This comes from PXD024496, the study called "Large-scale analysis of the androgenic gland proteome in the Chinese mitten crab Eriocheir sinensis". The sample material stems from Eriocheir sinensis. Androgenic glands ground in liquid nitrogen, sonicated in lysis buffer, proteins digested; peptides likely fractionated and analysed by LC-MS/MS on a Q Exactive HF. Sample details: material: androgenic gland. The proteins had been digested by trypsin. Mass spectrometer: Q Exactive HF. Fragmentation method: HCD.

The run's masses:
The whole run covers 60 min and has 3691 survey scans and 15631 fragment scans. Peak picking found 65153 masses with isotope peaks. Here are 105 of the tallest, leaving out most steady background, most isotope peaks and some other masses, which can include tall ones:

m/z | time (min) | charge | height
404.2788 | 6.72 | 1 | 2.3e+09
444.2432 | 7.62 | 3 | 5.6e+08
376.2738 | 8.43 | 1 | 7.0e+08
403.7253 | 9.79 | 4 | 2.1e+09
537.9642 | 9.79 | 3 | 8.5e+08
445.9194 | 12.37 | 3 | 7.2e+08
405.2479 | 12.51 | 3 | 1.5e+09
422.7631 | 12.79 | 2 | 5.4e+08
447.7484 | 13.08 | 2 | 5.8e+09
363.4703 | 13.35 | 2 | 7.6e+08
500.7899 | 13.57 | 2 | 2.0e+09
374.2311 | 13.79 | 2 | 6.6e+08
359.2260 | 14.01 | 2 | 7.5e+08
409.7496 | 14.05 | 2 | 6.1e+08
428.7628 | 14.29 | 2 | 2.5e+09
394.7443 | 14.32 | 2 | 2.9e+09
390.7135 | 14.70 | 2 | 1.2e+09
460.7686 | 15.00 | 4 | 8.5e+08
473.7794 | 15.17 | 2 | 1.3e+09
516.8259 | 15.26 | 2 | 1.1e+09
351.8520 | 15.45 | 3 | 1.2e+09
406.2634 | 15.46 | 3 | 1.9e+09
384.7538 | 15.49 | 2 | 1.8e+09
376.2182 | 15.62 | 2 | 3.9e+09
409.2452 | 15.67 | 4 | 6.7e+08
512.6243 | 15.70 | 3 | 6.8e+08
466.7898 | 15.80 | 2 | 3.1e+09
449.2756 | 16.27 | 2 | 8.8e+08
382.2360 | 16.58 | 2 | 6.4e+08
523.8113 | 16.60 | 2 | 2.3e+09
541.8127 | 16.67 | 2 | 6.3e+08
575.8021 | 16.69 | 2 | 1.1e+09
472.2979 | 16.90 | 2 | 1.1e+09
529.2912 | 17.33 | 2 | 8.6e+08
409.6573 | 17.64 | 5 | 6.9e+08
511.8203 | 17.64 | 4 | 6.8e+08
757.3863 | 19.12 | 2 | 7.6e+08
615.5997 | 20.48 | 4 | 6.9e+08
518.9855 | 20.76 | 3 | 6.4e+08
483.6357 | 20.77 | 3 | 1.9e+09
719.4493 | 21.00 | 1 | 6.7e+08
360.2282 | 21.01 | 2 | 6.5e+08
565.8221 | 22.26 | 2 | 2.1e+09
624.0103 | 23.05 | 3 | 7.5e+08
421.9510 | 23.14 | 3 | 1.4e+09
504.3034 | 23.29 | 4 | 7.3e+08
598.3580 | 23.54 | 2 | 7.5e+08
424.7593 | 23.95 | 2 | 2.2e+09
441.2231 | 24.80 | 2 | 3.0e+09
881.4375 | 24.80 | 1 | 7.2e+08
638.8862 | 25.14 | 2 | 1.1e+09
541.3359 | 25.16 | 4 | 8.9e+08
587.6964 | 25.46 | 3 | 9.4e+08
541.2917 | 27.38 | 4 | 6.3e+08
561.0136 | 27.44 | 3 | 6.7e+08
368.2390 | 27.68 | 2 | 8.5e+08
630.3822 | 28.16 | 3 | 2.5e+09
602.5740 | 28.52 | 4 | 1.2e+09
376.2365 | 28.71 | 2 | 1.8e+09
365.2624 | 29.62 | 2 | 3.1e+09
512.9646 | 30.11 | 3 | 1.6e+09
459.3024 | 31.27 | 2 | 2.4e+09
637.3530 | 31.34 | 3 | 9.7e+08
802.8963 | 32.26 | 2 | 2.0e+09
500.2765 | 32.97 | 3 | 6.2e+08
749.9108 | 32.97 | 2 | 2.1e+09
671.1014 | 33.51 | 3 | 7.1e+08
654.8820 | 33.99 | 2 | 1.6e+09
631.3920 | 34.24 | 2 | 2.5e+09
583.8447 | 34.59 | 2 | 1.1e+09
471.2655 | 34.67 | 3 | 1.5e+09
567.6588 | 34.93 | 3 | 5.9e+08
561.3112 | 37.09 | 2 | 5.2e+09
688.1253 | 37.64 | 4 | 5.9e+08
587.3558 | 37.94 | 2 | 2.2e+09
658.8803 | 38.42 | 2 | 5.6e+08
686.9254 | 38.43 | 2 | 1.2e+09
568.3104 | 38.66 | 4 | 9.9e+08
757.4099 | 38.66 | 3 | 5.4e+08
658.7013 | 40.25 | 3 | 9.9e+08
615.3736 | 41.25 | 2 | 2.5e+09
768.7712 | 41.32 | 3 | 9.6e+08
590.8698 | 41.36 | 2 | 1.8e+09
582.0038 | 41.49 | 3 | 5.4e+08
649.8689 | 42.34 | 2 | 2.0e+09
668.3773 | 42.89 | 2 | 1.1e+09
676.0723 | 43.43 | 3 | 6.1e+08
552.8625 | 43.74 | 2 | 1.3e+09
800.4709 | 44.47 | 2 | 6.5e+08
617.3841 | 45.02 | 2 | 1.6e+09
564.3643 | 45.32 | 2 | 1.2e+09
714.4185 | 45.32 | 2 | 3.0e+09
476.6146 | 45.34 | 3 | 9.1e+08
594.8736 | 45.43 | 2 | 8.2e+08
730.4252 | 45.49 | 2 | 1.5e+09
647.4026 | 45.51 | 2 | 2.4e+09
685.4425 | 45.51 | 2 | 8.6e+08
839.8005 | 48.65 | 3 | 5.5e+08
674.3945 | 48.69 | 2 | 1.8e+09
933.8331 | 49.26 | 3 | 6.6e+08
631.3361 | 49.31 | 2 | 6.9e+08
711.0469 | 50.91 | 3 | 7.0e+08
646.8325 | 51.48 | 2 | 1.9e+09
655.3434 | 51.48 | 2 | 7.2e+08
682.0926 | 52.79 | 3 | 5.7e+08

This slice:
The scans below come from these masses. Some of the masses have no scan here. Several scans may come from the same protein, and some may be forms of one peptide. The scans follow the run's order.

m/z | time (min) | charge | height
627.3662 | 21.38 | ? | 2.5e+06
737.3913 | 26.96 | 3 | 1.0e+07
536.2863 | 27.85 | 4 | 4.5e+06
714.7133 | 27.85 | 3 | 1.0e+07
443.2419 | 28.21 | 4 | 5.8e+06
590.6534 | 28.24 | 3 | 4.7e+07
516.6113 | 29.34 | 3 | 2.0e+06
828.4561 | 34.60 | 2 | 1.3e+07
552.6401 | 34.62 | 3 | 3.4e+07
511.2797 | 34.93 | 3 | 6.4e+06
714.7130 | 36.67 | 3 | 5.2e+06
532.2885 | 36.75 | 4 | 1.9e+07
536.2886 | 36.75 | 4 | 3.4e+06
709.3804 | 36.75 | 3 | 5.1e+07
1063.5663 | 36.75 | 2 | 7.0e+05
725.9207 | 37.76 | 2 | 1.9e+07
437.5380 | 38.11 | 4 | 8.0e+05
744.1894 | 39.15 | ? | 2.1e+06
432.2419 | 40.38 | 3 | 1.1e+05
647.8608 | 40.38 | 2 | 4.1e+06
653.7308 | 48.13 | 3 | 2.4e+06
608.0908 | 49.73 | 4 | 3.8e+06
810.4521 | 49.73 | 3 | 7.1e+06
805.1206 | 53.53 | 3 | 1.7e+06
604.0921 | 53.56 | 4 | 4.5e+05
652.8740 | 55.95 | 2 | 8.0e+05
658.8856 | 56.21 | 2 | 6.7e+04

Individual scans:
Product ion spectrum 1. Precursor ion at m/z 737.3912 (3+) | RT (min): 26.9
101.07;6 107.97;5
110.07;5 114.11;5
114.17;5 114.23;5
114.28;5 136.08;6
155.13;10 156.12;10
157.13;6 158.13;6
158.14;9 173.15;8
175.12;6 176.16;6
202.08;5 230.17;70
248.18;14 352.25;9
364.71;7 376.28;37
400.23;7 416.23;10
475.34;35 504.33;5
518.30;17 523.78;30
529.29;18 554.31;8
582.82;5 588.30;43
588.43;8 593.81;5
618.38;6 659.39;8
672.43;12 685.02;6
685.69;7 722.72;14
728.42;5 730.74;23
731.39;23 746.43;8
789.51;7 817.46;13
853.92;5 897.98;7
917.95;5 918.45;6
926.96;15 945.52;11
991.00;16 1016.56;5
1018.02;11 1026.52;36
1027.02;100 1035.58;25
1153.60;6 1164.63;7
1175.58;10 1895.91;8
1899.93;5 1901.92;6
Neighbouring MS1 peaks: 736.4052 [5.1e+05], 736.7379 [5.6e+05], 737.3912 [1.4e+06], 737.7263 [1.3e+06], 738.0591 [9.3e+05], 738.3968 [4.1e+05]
Marked peaks: no assignments
Rank 1: no reliable match

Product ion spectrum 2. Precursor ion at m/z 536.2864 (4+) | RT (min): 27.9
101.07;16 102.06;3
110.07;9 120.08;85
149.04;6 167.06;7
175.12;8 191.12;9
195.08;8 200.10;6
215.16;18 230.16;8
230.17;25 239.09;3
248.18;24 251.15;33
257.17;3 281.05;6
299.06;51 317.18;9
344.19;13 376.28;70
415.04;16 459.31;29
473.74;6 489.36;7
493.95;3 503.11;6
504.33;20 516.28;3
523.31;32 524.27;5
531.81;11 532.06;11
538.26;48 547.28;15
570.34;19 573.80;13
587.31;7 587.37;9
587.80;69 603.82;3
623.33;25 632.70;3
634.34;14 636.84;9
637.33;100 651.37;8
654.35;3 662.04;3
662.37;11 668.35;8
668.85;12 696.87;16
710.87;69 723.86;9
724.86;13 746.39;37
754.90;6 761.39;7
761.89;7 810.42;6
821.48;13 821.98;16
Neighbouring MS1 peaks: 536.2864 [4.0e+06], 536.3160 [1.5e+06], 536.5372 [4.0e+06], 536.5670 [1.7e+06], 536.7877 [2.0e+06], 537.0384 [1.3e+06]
Marked peaks: 101.07 -> imm(Q), 102.06 -> imm(E), 120.08 -> imm(F), 200.10 -> int. AQ, 230.17 -> whole tag, 376.28 -> y1, 459.31 -> y2-CH4SO, 473.74 -> b6++, 523.31 -> y2, 538.26 -> b7++, 587.37 -> y3-CH4SO, 587.80 -> b8++, 634.34 -> y3-NH3, 637.33 -> b9++, 651.37 -> y3, 654.35 -> y9-H2O++, 710.87 -> b10++, 746.39 -> b11++, 810.42 -> b12++
Rank 1: [TMT6plex]-ESNRTEEVVFAQM[Oxidation]K[TMT6plex]
Confidence: 99%
Protein: Triosephosphate isomerase (E2IQA7, Eriocheir sinensis)

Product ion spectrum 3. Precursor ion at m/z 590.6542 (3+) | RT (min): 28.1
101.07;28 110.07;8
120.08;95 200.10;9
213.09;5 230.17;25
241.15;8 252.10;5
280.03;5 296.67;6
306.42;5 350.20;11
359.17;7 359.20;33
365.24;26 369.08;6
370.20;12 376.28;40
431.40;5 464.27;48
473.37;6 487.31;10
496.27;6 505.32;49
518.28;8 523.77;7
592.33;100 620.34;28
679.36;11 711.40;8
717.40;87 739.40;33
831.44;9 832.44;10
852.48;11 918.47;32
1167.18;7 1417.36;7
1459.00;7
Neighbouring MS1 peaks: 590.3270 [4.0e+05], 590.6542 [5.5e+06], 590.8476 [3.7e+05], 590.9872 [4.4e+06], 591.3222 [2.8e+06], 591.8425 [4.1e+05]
Marked peaks: 101.07 -> imm(Q), 120.08 -> imm(F), 200.10 -> int. AQ, 213.09 -> int. PD, 230.17 -> whole tag, 350.20 -> y4-H2O++, 359.20 -> y4++, 365.24 -> a1, 376.28 -> y1, 464.27 -> b2, 487.31 -> y2-H2O, 505.32 -> y2, 592.33 -> b3, 620.34 -> y3, 711.40 -> a4, 717.40 -> y4, 739.40 -> b4, 831.44 -> y5, 832.44 -> y5 M+1, 852.48 -> b5, 918.47 -> y6
Rank 1: [TMT6plex]-YAQFISNPDEK[TMT6plex]
Confidence: 99%
Protein: Sarcoplasmic calcium-binding protein variant b (SCPb, A0A0B5JGW7, Eriocheir sinensis)

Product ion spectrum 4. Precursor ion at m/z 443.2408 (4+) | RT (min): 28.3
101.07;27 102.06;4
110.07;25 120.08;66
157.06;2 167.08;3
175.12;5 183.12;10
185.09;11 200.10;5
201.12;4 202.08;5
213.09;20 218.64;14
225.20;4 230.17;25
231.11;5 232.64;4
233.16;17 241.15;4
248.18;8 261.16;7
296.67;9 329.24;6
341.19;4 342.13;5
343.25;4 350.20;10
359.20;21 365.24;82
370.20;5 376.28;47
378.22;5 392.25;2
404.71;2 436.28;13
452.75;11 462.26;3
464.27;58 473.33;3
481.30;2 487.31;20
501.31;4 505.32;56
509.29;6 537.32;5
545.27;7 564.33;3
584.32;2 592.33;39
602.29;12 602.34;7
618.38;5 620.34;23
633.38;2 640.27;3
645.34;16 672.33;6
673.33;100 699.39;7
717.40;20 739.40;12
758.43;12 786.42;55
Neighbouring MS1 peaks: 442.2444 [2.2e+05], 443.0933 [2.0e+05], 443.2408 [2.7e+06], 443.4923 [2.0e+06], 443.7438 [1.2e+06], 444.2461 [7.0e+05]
The same neutral mass as scan 3, in a different charge state and at about the same time. Shared peaks include scan 3's b2, b3, b4, y1, y2, y3, y4 and y4++.
Marked peaks: 101.07 -> imm(Q), 102.06 -> imm(E), 120.08 -> imm(F), 185.09 -> int. PD-CO, 200.10 -> int. AQ, 201.12 -> int. IS, 202.08 -> int. SN, 213.09 -> int. PD, 230.17 -> whole tag, 233.16 -> int. FI-CO, 261.16 -> int. FI, 342.13 -> int. PDE, 350.20 -> y4-H2O++, 359.20 -> y4++, 365.24 -> a1, 376.28 -> y1, 436.28 -> a2, 464.27 -> b2, 487.31 -> y2-H2O, 505.32 -> y2, 564.33 -> a3, 592.33 -> b3, 602.34 -> y3-H2O, 620.34 -> y3, 699.39 -> y4-H2O, 717.40 -> y4, 739.40 -> b4
Rank 1: [TMT6plex]-YAQFISNPDEK[TMT6plex]
Confidence: 99%
Protein: Sarcoplasmic calcium-binding protein variant b (SCPb, A0A0B5JGW7, Eriocheir sinensis)

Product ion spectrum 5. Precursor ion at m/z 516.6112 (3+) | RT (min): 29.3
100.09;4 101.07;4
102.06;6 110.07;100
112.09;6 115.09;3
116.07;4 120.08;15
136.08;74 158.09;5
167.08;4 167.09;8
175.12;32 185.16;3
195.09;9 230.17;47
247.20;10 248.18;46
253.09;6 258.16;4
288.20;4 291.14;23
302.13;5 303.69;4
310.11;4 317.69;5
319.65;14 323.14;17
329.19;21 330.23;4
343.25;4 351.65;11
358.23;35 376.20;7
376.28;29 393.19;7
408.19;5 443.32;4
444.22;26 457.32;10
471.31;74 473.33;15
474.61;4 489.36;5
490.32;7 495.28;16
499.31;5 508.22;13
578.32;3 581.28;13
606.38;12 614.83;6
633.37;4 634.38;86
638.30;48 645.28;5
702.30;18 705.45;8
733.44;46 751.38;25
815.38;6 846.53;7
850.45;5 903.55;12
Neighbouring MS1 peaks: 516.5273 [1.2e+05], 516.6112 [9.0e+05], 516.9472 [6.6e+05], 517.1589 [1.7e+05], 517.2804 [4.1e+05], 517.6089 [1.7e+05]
Marked peaks: 101.07 -> imm(Q), 110.07 -> imm(H), 112.09 -> imm(R-NH3), 136.08 -> imm(Y), 158.09 -> y1-NH3, 167.09 -> int. GH-CO, 175.12 -> y1, 195.09 -> int. GH, 230.17 -> whole tag, 253.09 -> int. HD, 258.16 -> y2-CH4SO, 291.14 -> y5-CH4SO++, 310.11 -> int. GHD, 319.65 -> y6-CH4SO++, 323.14 -> y5++, 329.19 -> y3-CH4SO, 330.23 -> a1, 351.65 -> y6++, 358.23 -> b1, 376.20 -> y7-CH4SO++, 393.19 -> y3, 408.19 -> y7++, 443.32 -> a2, 444.22 -> y4-CH4SO, 471.31 -> b2, 495.28 -> prec-CH4SO+++, 508.22 -> y4, 578.32 -> b8++, 581.28 -> y5-CH4SO, 606.38 -> a3, 634.38 -> b3, 638.30 -> y6-CH4SO, 645.28 -> y5, 702.30 -> y6, 705.45 -> a4, 733.44 -> b4, 751.38 -> y7-CH4SO, 815.38 -> y7, 846.53 -> b5, 850.45 -> y8-CH4SO, 903.55 -> b6
Rank 1: [TMT6plex]-QLYVLGHDAM[Oxidation]R
Confidence: 99%
Protein: E1 ubiquitin-activating enzyme (M9NPG8, Eriocheir sinensis)

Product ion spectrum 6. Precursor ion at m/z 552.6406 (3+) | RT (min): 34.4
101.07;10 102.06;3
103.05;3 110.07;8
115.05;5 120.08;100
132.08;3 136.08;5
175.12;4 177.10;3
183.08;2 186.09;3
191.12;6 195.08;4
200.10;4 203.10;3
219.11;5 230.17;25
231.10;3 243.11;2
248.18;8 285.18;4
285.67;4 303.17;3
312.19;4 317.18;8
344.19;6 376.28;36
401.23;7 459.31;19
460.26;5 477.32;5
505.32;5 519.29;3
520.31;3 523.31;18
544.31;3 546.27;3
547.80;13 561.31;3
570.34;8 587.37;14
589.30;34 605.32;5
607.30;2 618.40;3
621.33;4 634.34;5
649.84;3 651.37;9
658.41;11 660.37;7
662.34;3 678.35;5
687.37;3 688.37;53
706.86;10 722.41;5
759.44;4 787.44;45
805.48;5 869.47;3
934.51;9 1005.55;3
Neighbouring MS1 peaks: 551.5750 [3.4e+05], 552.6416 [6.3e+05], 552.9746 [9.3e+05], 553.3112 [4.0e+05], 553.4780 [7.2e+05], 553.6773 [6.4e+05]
Relative to scan 2, the neutral mass is about 486.22 Da lighter. The peaks in common include that scan's y1, y2 and y3.
Marked peaks: 101.07 -> imm(Q), 102.06 -> imm(E), 120.08 -> imm(F), 191.12 -> int. FA-CO, 200.10 -> int. AQ, 219.11 -> int. FA, 230.17 -> whole tag, 376.28 -> y1, 459.31 -> y2-CH4SO, 460.26 -> b2, 523.31 -> y2, 561.31 -> a3, 587.37 -> y3-CH4SO, 589.30 -> b3, 634.34 -> y3-NH3, 651.37 -> y3, 658.41 -> y4-CH4SO, 660.37 -> a4, 688.37 -> b4, 722.41 -> y4, 759.44 -> a5, 787.44 -> b5, 805.48 -> y5-CH4SO, 869.47 -> y5, 934.51 -> b6, 1005.55 -> b7
Rank 1: [TMT6plex]-TEEVVFAQM[Oxidation]K[TMT6plex]
Confidence: 99%
Protein: Triosephosphate isomerase (E2IQA7, Eriocheir sinensis)

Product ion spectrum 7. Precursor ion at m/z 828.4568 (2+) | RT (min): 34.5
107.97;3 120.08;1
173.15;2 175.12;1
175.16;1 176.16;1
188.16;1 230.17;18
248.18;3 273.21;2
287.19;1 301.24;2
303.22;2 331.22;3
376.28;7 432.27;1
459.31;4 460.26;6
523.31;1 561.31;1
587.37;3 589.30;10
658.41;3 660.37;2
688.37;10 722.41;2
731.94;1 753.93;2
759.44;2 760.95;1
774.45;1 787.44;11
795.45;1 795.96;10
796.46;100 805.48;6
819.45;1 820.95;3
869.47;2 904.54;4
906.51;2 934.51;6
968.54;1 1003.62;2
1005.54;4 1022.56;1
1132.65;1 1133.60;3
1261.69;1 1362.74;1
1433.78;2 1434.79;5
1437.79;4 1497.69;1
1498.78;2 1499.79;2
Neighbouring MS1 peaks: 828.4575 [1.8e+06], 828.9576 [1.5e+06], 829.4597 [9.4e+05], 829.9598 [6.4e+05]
Same neutral mass as scan 6, in a different charge state and at about the same time. Recurring here: scan 6's b4, b5, b6, b7, y1, y2, y4 and y5.
Marked peaks: 120.08 -> imm(F), 230.17 -> whole tag, 303.22 -> a1, 331.22 -> b1, 376.28 -> y1, 432.27 -> a2, 459.31 -> y2-CH4SO, 460.26 -> b2, 523.31 -> y2, 561.31 -> a3, 587.37 -> y3-CH4SO, 589.30 -> b3, 658.41 -> y4-CH4SO, 660.37 -> a4, 688.37 -> b4, 722.41 -> y4, 759.44 -> a5, 787.44 -> b5, 796.46 -> prec-CH4SO++, 805.48 -> y5-CH4SO, 819.45 -> prec-H2O++, 869.47 -> y5, 904.54 -> y6-CH4SO, 906.51 -> a6, 934.51 -> b6, 968.54 -> y6, 1003.62 -> y7-CH4SO, 1005.54 -> b7, 1132.65 -> y8-CH4SO, 1133.60 -> b8, 1261.69 -> y9-CH4SO
Rank 1: [TMT6plex]-TEEVVFAQM[Oxidation]K[TMT6plex]
Confidence: 99%
Protein: Triosephosphate isomerase (E2IQA7, Eriocheir sinensis)

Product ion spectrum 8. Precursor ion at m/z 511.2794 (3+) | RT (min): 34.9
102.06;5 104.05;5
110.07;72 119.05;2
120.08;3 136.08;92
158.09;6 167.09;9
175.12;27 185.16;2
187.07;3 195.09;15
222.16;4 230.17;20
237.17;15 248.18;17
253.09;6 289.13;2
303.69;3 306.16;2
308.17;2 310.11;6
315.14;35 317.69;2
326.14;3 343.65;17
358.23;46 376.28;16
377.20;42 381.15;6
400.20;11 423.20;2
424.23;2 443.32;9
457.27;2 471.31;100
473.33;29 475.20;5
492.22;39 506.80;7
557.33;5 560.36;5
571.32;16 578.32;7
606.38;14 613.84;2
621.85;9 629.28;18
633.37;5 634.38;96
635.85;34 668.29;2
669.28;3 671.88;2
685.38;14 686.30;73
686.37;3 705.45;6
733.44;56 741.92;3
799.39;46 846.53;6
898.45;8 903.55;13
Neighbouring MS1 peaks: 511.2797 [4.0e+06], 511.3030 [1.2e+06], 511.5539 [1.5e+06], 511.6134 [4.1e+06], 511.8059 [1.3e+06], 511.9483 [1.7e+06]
Against scan 5, the neutral mass is about 16.00 Da lighter. Recurring here: that scan's b1, b2, b3, b4, b5, b6, b8++ and y1. Shifted by that mass, divided by the ion's charge: scan 5's y3 to 377.20, y4 to 492.22, y5 to 629.28, y5++ to 315.14, y6 to 686.30.
Marked peaks: 104.05 -> imm(M), 110.07 -> imm(H), 136.08 -> imm(Y), 158.09 -> y1-NH3, 167.09 -> int. GH-CO, 175.12 -> y1, 187.07 -> int. DA, 195.09 -> int. GH, 230.17 -> whole tag, 253.09 -> int. HD, 289.13 -> y2-NH3, 306.16 -> y2, 308.17 -> int. LGH, 310.11 -> int. GHD, 315.14 -> y5++, 343.65 -> y6++, 358.23 -> b1, 377.20 -> y3, 381.15 -> int. GHDA, 400.20 -> y7++, 423.20 -> int. LGHD, 443.32 -> a2, 471.31 -> b2, 475.20 -> y4-NH3, 492.22 -> y4, 578.32 -> b8++, 606.38 -> a3, 613.84 -> b9++, 629.28 -> y5, 634.38 -> b3, 668.29 -> y6-H2O, 669.28 -> y6-NH3, 686.30 -> y6, 705.45 -> a4, 733.44 -> b4, 799.39 -> y7, 846.53 -> b5, 898.45 -> y8, 903.55 -> b6
Rank 1: [TMT6plex]-QLYVLGHDAMR
Confidence: 99%
Protein: E1 ubiquitin-activating enzyme (M9NPG8, Eriocheir sinensis)

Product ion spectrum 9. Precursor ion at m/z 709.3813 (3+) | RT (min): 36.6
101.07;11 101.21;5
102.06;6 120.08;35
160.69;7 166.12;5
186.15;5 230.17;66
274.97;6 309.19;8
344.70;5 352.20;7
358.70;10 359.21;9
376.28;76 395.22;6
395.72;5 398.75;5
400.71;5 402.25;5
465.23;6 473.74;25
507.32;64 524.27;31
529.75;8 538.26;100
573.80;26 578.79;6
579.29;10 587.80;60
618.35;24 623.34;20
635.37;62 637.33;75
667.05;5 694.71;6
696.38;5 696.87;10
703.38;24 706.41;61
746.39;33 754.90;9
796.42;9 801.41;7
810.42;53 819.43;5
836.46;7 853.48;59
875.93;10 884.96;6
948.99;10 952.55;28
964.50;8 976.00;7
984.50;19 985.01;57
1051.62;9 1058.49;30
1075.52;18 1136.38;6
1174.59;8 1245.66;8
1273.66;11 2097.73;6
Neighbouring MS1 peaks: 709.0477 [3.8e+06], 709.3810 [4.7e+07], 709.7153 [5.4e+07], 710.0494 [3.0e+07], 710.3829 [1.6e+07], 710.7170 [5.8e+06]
Relative to scan 2, this peptide measures about 15.99 Da lighter. Recurring here: scan 2's b6++, b7++, b8++, b9++, b11++, b12++ and y1. Moved by the same mass: scan 2's y2 to 507.32, y3 to 635.37.
Marked peaks: 101.07 -> imm(Q), 102.06 -> imm(E), 120.08 -> imm(F), 230.17 -> whole tag, 358.70 -> b4++, 359.21 -> b1, 376.28 -> y1, 400.71 -> b5-NH3++, 465.23 -> b6-NH3++, 473.74 -> b6++, 507.32 -> y2, 529.75 -> b7-NH3++, 538.26 -> b7++, 578.79 -> b8-H2O++, 579.29 -> b8-NH3++, 587.80 -> b8++, 618.35 -> y3-NH3, 635.37 -> y3, 637.33 -> b9++, 696.87 -> y10-H2O++, 703.38 -> prec-H2O+++, 706.41 -> y4, 746.39 -> b11++, 801.41 -> b12-H2O++, 810.42 -> b12++, 836.46 -> y5-NH3, 853.48 -> y5, 875.93 -> b13++, 952.55 -> y6, 1051.62 -> y7, 1058.49 -> b7-NH3, 1075.52 -> b7, 1174.59 -> b8, 1245.66 -> a9, 1273.66 -> b9
Rank 1: [TMT6plex]-ESNRTEEVVFAQMK[TMT6plex]
Confidence: 99%
Protein: Triosephosphate isomerase (E2IQA7, Eriocheir sinensis)

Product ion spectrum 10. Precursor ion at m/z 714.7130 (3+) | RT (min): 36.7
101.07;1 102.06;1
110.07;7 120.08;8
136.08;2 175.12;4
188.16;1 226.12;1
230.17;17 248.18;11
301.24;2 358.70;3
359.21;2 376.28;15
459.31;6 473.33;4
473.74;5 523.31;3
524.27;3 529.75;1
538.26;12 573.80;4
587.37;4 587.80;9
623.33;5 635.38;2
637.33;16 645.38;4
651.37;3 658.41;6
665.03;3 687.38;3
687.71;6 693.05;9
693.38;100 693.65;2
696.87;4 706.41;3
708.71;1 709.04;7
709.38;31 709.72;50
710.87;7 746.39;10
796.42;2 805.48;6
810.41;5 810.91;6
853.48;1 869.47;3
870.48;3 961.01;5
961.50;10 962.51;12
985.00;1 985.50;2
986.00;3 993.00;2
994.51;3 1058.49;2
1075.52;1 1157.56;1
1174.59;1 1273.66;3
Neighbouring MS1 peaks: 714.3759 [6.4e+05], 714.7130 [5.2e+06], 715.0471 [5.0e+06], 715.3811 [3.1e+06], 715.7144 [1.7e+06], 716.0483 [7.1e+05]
The same neutral mass as scan 2, in a different charge state, but 9 min later. Recurring here: scan 2's b8++, b9++, b10++, b11++, b12++, y1, y2 and y3.
Marked peaks: 101.07 -> imm(Q), 102.06 -> imm(E), 120.08 -> imm(F), 230.17 -> whole tag, 358.70 -> b4++, 359.21 -> b1, 376.28 -> y1, 459.31 -> y2-CH4SO, 473.74 -> b6++, 523.31 -> y2, 529.75 -> b7-NH3++, 538.26 -> b7++, 587.37 -> y3-CH4SO, 587.80 -> b8++, 637.33 -> b9++, 651.37 -> y3, 658.41 -> y4-CH4SO, 693.38 -> prec-CH4SO+++, 708.71 -> prec-H2O+++, 709.04 -> prec-NH3+++, 710.87 -> b10++, 746.39 -> b11++, 805.48 -> y5-CH4SO, 810.41 -> b12++, 810.91 -> b12++ M+1, 869.47 -> y5, 1058.49 -> b7-NH3, 1075.52 -> b7, 1157.56 -> b8-NH3, 1174.59 -> b8, 1273.66 -> b9
Rank 1: [TMT6plex]-ESNRTEEVVFAQM[Oxidation]K[TMT6plex]
Confidence: 99%
Protein: Triosephosphate isomerase (E2IQA7, Eriocheir sinensis)

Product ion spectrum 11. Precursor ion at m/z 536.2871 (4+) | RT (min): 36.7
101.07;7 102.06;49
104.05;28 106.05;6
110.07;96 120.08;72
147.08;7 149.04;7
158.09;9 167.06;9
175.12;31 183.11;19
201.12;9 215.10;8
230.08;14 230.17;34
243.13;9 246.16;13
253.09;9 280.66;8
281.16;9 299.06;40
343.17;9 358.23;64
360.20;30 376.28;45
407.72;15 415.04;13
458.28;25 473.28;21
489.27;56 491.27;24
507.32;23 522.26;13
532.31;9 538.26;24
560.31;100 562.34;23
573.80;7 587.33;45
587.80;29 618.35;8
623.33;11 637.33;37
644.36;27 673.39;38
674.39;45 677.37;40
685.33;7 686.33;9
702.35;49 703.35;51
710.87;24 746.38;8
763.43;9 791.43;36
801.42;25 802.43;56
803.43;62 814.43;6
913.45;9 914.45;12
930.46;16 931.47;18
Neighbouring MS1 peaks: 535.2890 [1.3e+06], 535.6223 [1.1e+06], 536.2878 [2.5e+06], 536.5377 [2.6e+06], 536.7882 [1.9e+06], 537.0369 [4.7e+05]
The same neutral mass as scan 10, in a different charge state and at about the same time. Recurring here: scan 10's b7++, b8++, b9++, b10++, b11++ and y1.
Marked peaks: 101.07 -> imm(Q), 102.06 -> imm(E), 104.05 -> imm(M), 120.08 -> imm(F), 230.17 -> whole tag, 376.28 -> y1, 538.26 -> b7++, 587.80 -> b8++, 637.33 -> b9++, 702.35 -> b10-NH3++, 710.87 -> b10++, 746.38 -> b11++
Rank 1: [TMT6plex]-ESNRTEEVVFAQM[Oxidation]K[TMT6plex]
Confidence: 90%
Protein: Triosephosphate isomerase (E2IQA7, Eriocheir sinensis)

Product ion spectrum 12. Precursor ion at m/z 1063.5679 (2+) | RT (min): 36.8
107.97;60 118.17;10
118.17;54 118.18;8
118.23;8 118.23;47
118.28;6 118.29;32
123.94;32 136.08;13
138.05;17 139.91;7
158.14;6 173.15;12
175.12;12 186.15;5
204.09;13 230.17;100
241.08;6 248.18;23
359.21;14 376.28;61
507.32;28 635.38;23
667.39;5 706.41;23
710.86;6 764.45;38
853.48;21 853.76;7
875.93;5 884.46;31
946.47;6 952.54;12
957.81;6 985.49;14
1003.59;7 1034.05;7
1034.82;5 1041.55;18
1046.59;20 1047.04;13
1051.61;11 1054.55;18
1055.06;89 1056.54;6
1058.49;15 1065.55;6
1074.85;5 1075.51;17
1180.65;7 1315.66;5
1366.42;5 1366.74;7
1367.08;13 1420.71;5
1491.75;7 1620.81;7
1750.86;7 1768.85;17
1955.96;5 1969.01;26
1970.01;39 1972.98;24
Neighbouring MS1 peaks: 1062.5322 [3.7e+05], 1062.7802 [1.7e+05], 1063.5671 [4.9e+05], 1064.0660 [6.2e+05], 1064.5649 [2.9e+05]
Same neutral mass as scan 9, at another charge and at about the same time. Shared peaks include that scan's b13++, y1, y2, y3, y4, y5, y6 and y7.
Marked peaks: 230.17 -> whole tag, 359.21 -> b1, 376.28 -> y1, 507.32 -> y2, 635.38 -> y3, 706.41 -> y4, 710.86 -> b10++, 853.48 -> y5, 875.93 -> b13++, 884.46 -> y13++, 946.47 -> b6, 952.54 -> y6, 1051.61 -> y7, 1054.55 -> prec-H2O++, 1055.06 -> prec-NH3++, 1058.49 -> b7-NH3, 1075.51 -> b7, 1180.65 -> y8, 1420.71 -> b10, 1491.75 -> b11, 1750.86 -> b13
Rank 1: [TMT6plex]-ESNRTEEVVFAQMK[TMT6plex]
Confidence: 99%
Protein: Triosephosphate isomerase (E2IQA7, Eriocheir sinensis)

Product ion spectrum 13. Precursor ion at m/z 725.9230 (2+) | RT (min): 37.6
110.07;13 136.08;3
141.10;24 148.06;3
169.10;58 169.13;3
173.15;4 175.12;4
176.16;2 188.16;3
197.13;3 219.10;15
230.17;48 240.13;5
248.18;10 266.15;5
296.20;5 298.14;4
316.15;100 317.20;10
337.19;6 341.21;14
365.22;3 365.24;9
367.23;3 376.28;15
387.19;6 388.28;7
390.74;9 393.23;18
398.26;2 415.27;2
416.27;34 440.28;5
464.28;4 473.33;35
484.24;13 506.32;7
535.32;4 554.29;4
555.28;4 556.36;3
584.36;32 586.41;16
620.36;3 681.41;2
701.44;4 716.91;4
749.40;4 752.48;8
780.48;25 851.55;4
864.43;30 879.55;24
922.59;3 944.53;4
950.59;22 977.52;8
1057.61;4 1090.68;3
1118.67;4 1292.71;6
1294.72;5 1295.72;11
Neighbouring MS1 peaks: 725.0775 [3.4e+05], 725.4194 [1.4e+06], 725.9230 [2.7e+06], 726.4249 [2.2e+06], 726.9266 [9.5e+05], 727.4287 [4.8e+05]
Marked peaks: 136.08 -> imm(Y), 230.17 -> whole tag, 365.24 -> a1, 376.28 -> y1, 393.23 -> b1, 473.33 -> y2, 506.32 -> b2, 586.41 -> y3, 620.36 -> b3, 701.44 -> y4, 716.91 -> prec-NH3++, 749.40 -> b4, 864.43 -> b5, 944.53 -> y6, 977.52 -> b6, 1057.61 -> y7
Rank 1: [TMT6plex]-YLNEDLPK[TMT6plex] with an M+1 precursor
Confidence: 99%
Protein: glutathione transferase (GST, A0A4D7AIX1, Eriocheir sinensis)

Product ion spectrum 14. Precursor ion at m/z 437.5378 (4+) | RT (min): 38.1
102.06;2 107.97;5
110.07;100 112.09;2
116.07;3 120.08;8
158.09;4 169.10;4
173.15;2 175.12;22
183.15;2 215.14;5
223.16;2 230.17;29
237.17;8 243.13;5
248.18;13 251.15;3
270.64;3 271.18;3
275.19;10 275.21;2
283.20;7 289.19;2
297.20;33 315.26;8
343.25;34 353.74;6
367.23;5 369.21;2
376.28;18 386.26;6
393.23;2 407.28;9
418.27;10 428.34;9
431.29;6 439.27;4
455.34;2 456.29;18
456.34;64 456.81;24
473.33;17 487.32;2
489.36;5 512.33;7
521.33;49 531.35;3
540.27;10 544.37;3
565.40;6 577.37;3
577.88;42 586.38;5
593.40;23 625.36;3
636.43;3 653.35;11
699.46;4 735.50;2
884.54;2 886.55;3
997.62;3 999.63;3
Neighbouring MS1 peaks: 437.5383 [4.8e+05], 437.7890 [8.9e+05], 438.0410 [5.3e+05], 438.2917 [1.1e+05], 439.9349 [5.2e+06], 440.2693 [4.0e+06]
Marked peaks: 102.06 -> imm(E), 110.07 -> imm(H), 112.09 -> imm(R-NH3), 158.09 -> y1-NH3, 169.10 -> int. PA, 175.12 -> y1, 215.14 -> int. LE-CO, 223.16 -> int. IH-CO, 230.17 -> whole tag, 243.13 -> int. LE, 251.15 -> int. IH, 271.18 -> y2-NH3, 297.20 -> b3++, 315.26 -> a1, 343.25 -> b1, 353.74 -> b4++, 407.28 -> y5++, 418.27 -> b5++, 428.34 -> a2, 431.29 -> b7+++, 439.27 -> y4-NH3, 456.29 -> y4, 456.34 -> b2, 456.81 -> y6++, 487.32 -> b9+++, 512.33 -> y7-H2O++, 521.33 -> y7++, 565.40 -> a3, 577.88 -> y8++, 586.38 -> int. EVK[TMT6plex], 593.40 -> b3, 699.46 -> int. LEVK[TMT6plex]
Rank 1: [TMT6plex]-LIHLEVK[TMT6plex]PAIR
Confidence: 99%
Protein: mitogen-activated protein kinase kinase (A0A0U1WR14, Eriocheir sinensis)

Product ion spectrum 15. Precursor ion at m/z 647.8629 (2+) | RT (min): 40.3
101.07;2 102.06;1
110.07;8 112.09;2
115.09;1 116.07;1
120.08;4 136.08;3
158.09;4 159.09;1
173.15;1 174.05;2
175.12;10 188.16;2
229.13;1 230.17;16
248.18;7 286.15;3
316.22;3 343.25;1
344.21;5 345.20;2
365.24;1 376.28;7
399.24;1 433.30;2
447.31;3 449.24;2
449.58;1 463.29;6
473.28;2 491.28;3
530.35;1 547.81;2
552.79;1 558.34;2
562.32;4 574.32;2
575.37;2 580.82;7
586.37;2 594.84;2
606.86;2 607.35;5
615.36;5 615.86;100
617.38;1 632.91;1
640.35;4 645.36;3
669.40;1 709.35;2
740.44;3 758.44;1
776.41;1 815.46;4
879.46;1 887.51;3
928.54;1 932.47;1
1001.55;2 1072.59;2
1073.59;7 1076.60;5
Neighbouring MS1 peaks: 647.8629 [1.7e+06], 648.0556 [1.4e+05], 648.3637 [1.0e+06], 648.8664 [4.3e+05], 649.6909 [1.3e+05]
Marked peaks: 112.09 -> imm(R-NH3), 120.08 -> imm(F), 158.09 -> y1-NH3, 175.12 -> y1, 229.13 -> y2-NH3, 230.17 -> whole tag, 286.15 -> y3-NH3, 316.22 -> a1, 344.21 -> b1, 399.24 -> y4-NH3, 463.29 -> a2, 473.28 -> y5, 491.28 -> b2, 562.32 -> b3, 586.37 -> y6, 615.86 -> prec-CH4SO++, 645.36 -> b4-CH4SO, 669.40 -> y7-CH4SO, 709.35 -> b4, 740.44 -> y8-CH4SO, 758.44 -> b5-CH4SO, 815.46 -> b6-CH4SO, 879.46 -> b6, 887.51 -> y9-CH4SO, 928.54 -> b7-CH4SO
Rank 1: [TMT6plex]-NFAM[Oxidation]LGLGAR
Confidence: 85%
Next best: anything else, probability 15%
Protein: E1 ubiquitin-activating enzyme (M9NPG8, Eriocheir sinensis)

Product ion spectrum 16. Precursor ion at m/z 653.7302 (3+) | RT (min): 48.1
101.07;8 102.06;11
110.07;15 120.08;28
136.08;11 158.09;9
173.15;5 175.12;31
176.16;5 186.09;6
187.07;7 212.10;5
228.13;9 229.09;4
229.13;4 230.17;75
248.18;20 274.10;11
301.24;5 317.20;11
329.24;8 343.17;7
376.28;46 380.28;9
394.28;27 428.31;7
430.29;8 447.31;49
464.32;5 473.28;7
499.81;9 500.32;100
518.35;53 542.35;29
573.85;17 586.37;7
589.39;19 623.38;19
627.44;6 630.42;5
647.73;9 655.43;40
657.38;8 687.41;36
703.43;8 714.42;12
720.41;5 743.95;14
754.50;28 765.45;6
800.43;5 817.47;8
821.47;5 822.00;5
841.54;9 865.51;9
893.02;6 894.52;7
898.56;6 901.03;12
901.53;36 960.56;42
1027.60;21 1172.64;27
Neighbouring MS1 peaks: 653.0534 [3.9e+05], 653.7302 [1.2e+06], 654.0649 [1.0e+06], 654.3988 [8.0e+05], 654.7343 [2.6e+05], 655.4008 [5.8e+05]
Marked peaks: 101.07 -> imm(Q), 120.08 -> imm(F), 158.09 -> y1-NH3, 175.12 -> y1, 229.13 -> y2-NH3, 230.17 -> whole tag, 317.20 -> b1, 343.17 -> y3-NH3, 394.28 -> b3++, 430.29 -> b2, 473.28 -> y4, 500.32 -> b5++, 573.85 -> b6++, 586.37 -> y5, 623.38 -> b7++, 647.73 -> prec-H2O+++, 687.41 -> b8++, 714.42 -> y6, 743.95 -> b9++, 765.45 -> y11++, 822.00 -> y12++, 960.56 -> y8, 1172.64 -> y10
Rank 1: [TMT6plex]-SLK[TMT6plex]PDFVQIINAR
Confidence: 99%
Protein: Triosephosphate isomerase (E2IQA7, Eriocheir sinensis)

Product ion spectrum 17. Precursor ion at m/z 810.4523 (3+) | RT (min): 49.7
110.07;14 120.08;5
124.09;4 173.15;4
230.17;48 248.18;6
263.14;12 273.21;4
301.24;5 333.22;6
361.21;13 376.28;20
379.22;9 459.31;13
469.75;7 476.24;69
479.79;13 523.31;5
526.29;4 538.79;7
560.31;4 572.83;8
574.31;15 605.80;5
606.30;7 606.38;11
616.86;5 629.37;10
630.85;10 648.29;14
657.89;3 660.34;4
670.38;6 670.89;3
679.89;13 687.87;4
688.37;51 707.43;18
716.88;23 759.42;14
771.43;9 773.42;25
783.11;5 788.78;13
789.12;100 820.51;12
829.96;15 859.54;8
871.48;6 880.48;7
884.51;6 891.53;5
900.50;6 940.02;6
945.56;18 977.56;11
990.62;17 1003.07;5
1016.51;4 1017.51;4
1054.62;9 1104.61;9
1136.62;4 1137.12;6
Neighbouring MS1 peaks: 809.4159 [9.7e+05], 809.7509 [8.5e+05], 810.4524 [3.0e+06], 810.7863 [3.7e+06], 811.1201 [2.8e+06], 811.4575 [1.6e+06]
Marked peaks: 120.08 -> imm(F), 230.17 -> whole tag, 333.22 -> a1, 361.21 -> b1, 376.28 -> y1, 459.31 -> y2-CH4SO, 476.24 -> b2, 523.31 -> y2, 538.79 -> b6++, 574.31 -> b7++, 606.38 -> y3-CH4SO, 630.85 -> b8++, 648.29 -> b4, 670.38 -> y3, 688.37 -> b9++, 707.43 -> y4-CH4SO, 716.88 -> b10++, 771.43 -> y4, 773.42 -> b11++, 789.12 -> prec-CH4SO+++, 820.51 -> y5-CH4SO, 829.96 -> b12++, 859.54 -> y12-CH4SO++, 871.48 -> b13-H2O++, 880.48 -> b13++, 884.51 -> y5, 891.53 -> y12++, 945.56 -> y14-CH4SO++, 977.56 -> y14++, 990.62 -> y7-CH4SO, 1054.62 -> y7
Rank 1: [TMT6plex]-MN[Deamidated]GDK[TMT6plex]AAIDGIITFM[Oxidation]K[TMT6plex]
Confidence: 99%
Protein: Triosephosphate isomerase (E2IQA7, Eriocheir sinensis)

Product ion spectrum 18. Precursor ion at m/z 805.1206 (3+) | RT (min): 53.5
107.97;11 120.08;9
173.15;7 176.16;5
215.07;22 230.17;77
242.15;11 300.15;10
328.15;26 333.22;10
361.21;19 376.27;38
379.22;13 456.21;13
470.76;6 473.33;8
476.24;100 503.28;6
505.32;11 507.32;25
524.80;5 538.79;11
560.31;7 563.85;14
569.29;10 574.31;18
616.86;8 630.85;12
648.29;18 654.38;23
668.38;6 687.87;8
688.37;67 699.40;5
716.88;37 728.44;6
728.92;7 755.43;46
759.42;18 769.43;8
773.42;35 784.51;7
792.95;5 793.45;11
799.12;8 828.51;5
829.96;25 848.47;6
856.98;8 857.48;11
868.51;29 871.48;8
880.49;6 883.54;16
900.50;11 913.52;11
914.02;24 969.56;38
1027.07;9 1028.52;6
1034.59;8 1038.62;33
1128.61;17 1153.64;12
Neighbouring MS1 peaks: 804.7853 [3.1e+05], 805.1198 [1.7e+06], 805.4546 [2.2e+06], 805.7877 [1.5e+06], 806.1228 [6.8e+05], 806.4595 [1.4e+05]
Relative to scan 17, this peptide measures about 16.00 Da lighter. The peaks in common include that scan's b7++, b8++, b9++, b10++, b11++, b12++, b13++ and y1. Moved by the same mass: that scan's y2 to 507.32, y3 to 654.38, y4 to 755.43, y5 to 868.51, y7 to 1038.62.
Marked peaks: 120.08 -> imm(F), 230.17 -> whole tag, 300.15 -> int. AID, 333.22 -> a1, 361.21 -> b1, 376.27 -> y1, 476.24 -> b2, 503.28 -> b5++, 507.32 -> y2, 538.79 -> b6++, 574.31 -> b7++, 630.85 -> b8++, 648.29 -> b4, 654.38 -> y3, 688.37 -> b9++, 716.88 -> b10++, 755.43 -> y4, 773.42 -> b11++, 799.12 -> prec-H2O+++, 829.96 -> b12++, 868.51 -> y5, 871.48 -> b13-H2O++, 880.49 -> b13++, 883.54 -> y12++, 969.56 -> y14++, 1027.07 -> y15++, 1038.62 -> y7, 1153.64 -> y8
Rank 1: [TMT6plex]-MN[Deamidated]GDK[TMT6plex]AAIDGIITFMK[TMT6plex]
Confidence: 99%
Protein: Triosephosphate isomerase (E2IQA7, Eriocheir sinensis)

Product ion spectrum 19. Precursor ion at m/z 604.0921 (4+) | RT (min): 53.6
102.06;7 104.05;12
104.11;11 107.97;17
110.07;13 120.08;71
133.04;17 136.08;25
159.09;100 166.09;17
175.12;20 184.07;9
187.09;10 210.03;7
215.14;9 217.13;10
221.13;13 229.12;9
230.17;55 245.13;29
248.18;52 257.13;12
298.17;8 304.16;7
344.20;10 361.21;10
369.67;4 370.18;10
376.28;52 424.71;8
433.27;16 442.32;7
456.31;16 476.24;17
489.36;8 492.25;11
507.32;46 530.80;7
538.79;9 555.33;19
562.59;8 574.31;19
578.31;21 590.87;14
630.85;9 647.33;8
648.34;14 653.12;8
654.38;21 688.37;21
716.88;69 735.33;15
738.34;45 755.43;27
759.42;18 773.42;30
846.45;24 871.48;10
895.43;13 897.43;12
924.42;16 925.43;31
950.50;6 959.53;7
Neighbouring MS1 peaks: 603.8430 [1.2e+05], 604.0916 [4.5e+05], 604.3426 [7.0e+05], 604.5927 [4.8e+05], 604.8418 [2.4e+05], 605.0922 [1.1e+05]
The same neutral mass as scan 18, in a different charge state and at about the same time. The peaks in common include that scan's b8++, b9++, b10++, b11++, y1, y2, y3 and y4.
Marked peaks: 104.05 -> imm(M), 120.08 -> imm(F), 230.17 -> whole tag, 361.21 -> b1, 376.28 -> y1, 476.24 -> b2, 507.32 -> y2, 538.79 -> b6++, 574.31 -> b7++, 630.85 -> b8++, 654.38 -> y3, 688.37 -> b9++, 716.88 -> b10++, 755.43 -> y4, 773.42 -> b11++, 871.48 -> b13-H2O++
Rank 1: [TMT6plex]-MN[Deamidated]GDK[TMT6plex]AAIDGIITFMK[TMT6plex]
Confidence: 99%
Protein: Triosephosphate isomerase (E2IQA7, Eriocheir sinensis)

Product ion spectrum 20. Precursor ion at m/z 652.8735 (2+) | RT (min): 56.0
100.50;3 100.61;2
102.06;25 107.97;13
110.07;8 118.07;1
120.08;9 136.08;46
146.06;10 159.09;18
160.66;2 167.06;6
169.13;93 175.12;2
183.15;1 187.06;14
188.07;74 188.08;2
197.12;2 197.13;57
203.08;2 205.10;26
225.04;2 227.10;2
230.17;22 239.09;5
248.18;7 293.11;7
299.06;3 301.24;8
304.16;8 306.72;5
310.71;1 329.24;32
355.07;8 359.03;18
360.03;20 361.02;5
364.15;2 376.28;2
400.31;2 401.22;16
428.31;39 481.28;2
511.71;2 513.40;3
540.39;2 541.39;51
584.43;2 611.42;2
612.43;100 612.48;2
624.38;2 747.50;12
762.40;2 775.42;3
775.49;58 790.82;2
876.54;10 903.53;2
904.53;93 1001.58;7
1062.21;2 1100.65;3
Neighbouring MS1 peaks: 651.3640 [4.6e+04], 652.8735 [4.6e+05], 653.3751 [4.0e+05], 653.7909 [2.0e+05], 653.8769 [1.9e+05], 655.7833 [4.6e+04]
Marked peaks: 102.06 -> imm(E), 136.08 -> imm(Y), 159.09 -> imm(W), 169.13 -> int. PV-CO, 197.13 -> int. PV, 205.10 -> y1, 227.10 -> int. EP, 230.17 -> whole tag, 293.11 -> int. YE, 301.24 -> a1, 304.16 -> y2, 329.24 -> b1, 364.15 -> int. AYE, 400.31 -> a2, 401.22 -> y3, 428.31 -> b2, 513.40 -> a3, 541.39 -> b3, 584.43 -> a4, 612.43 -> b4, 747.50 -> a5, 775.49 -> b5, 876.54 -> a6, 904.53 -> b6, 1001.58 -> b7, 1100.65 -> b8
Rank 1: [TMT6plex]-VVIAYEPVW
Confidence: 99%
Protein: Triosephosphate isomerase (E2IQA7, Eriocheir sinensis)

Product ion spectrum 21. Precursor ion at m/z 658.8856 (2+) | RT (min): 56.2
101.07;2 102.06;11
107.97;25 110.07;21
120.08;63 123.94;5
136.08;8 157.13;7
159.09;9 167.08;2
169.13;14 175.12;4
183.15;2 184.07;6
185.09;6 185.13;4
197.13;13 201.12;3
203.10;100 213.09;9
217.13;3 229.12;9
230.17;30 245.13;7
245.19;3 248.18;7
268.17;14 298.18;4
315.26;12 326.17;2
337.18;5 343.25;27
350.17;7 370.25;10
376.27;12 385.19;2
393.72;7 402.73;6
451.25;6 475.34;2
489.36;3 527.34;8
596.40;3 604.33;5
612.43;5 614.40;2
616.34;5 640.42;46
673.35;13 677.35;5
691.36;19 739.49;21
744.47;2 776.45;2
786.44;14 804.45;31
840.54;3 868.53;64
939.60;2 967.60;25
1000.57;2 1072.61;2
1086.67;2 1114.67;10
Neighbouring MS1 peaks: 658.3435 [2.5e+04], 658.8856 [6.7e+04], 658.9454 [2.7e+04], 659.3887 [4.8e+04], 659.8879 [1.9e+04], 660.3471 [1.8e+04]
Marked peaks: 102.06 -> imm(E), 120.08 -> imm(F), 185.09 -> y2-H2O, 201.12 -> int. SI, 203.10 -> y2, 217.13 -> int. FP-CO, 229.12 -> int. VE, 230.17 -> whole tag, 245.13 -> int. FP, 298.18 -> int. PSI, 315.26 -> a1, 343.25 -> b1, 350.17 -> y3, 527.34 -> b3, 612.43 -> a4, 640.42 -> b4, 677.35 -> y6, 739.49 -> b5, 840.54 -> a6, 868.53 -> b6, 939.60 -> a7, 967.60 -> b7, 1086.67 -> a8, 1114.67 -> b8
Rank 1: [TMT6plex]-LPSIVEVFPS
Confidence: 99%
Protein: Prophenoloxdiase (proPO, B1NI95, Eriocheir sinensis)

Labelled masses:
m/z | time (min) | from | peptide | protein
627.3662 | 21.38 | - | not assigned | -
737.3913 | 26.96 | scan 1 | not assigned | -
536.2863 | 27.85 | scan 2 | [TMT6plex]-ESNRTEEVVFAQM[Oxidation]K[TMT6plex] | Triosephosphate isomerase (E2IQA7)
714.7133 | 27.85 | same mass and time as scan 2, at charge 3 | [TMT6plex]-ESNRTEEVVFAQM[Oxidation]K[TMT6plex] | Triosephosphate isomerase (E2IQA7)
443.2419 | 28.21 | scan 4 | [TMT6plex]-YAQFISNPDEK[TMT6plex] | SCPb
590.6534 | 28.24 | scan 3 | [TMT6plex]-YAQFISNPDEK[TMT6plex] | SCPb
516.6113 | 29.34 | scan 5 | [TMT6plex]-QLYVLGHDAM[Oxidation]R | E1 ubiquitin-activating enzyme (M9NPG8)
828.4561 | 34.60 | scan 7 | [TMT6plex]-TEEVVFAQM[Oxidation]K[TMT6plex] | Triosephosphate isomerase (E2IQA7)
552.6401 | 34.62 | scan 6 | [TMT6plex]-TEEVVFAQM[Oxidation]K[TMT6plex] | Triosephosphate isomerase (E2IQA7)
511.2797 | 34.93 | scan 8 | [TMT6plex]-QLYVLGHDAMR | E1 ubiquitin-activating enzyme (M9NPG8)
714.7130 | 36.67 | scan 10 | [TMT6plex]-ESNRTEEVVFAQM[Oxidation]K[TMT6plex] | Triosephosphate isomerase (E2IQA7)
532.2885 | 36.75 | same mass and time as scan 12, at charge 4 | [TMT6plex]-ESNRTEEVVFAQMK[TMT6plex] | Triosephosphate isomerase (E2IQA7)
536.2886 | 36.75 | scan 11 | [TMT6plex]-ESNRTEEVVFAQM[Oxidation]K[TMT6plex] | Triosephosphate isomerase (E2IQA7)
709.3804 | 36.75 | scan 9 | [TMT6plex]-ESNRTEEVVFAQMK[TMT6plex] | Triosephosphate isomerase (E2IQA7)
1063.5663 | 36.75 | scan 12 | [TMT6plex]-ESNRTEEVVFAQMK[TMT6plex] | Triosephosphate isomerase (E2IQA7)
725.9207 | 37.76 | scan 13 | [TMT6plex]-YLNEDLPK[TMT6plex] with an M+1 precursor | GST
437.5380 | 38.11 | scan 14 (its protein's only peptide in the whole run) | [TMT6plex]-LIHLEVK[TMT6plex]PAIR | mitogen-activated protein kinase kinase (A0A0U1WR14) (rests on one peptide)
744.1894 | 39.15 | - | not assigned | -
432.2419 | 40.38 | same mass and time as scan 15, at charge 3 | [TMT6plex]-NFAM[Oxidation]LGLGAR | E1 ubiquitin-activating enzyme (M9NPG8)
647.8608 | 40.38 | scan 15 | [TMT6plex]-NFAM[Oxidation]LGLGAR | E1 ubiquitin-activating enzyme (M9NPG8)
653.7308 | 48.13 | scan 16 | [TMT6plex]-SLK[TMT6plex]PDFVQIINAR | Triosephosphate isomerase (E2IQA7)
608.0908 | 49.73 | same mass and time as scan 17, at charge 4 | [TMT6plex]-MN[Deamidated]GDK[TMT6plex]AAIDGIITFM[Oxidation]K[TMT6plex] | Triosephosphate isomerase (E2IQA7)
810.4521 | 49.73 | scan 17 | [TMT6plex]-MN[Deamidated]GDK[TMT6plex]AAIDGIITFM[Oxidation]K[TMT6plex] | Triosephosphate isomerase (E2IQA7)
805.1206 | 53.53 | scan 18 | [TMT6plex]-MN[Deamidated]GDK[TMT6plex]AAIDGIITFMK[TMT6plex] | Triosephosphate isomerase (E2IQA7)
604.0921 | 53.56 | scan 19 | [TMT6plex]-MN[Deamidated]GDK[TMT6plex]AAIDGIITFMK[TMT6plex] | Triosephosphate isomerase (E2IQA7)
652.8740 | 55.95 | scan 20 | [TMT6plex]-VVIAYEPVW | Triosephosphate isomerase (E2IQA7)
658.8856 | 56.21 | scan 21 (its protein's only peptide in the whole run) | [TMT6plex]-LPSIVEVFPS | proPO (rests on one peptide)

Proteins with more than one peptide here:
- Scans 2, 6, 7, 9, 10, 11, 12, 16, 17, 18, 19 and 20: 5 peptides of Triosephosphate isomerase (E2IQA7, Eriocheir sinensis). These scans cover residues 15-30, 135-148, 160-168 and 235-247 of its 248 residues.
- Scans 5, 8 and 15: 2 peptides of E1 ubiquitin-activating enzyme (M9NPG8, Eriocheir sinensis). These scans cover residues 44-54 and 470-479 of its 1037 residues.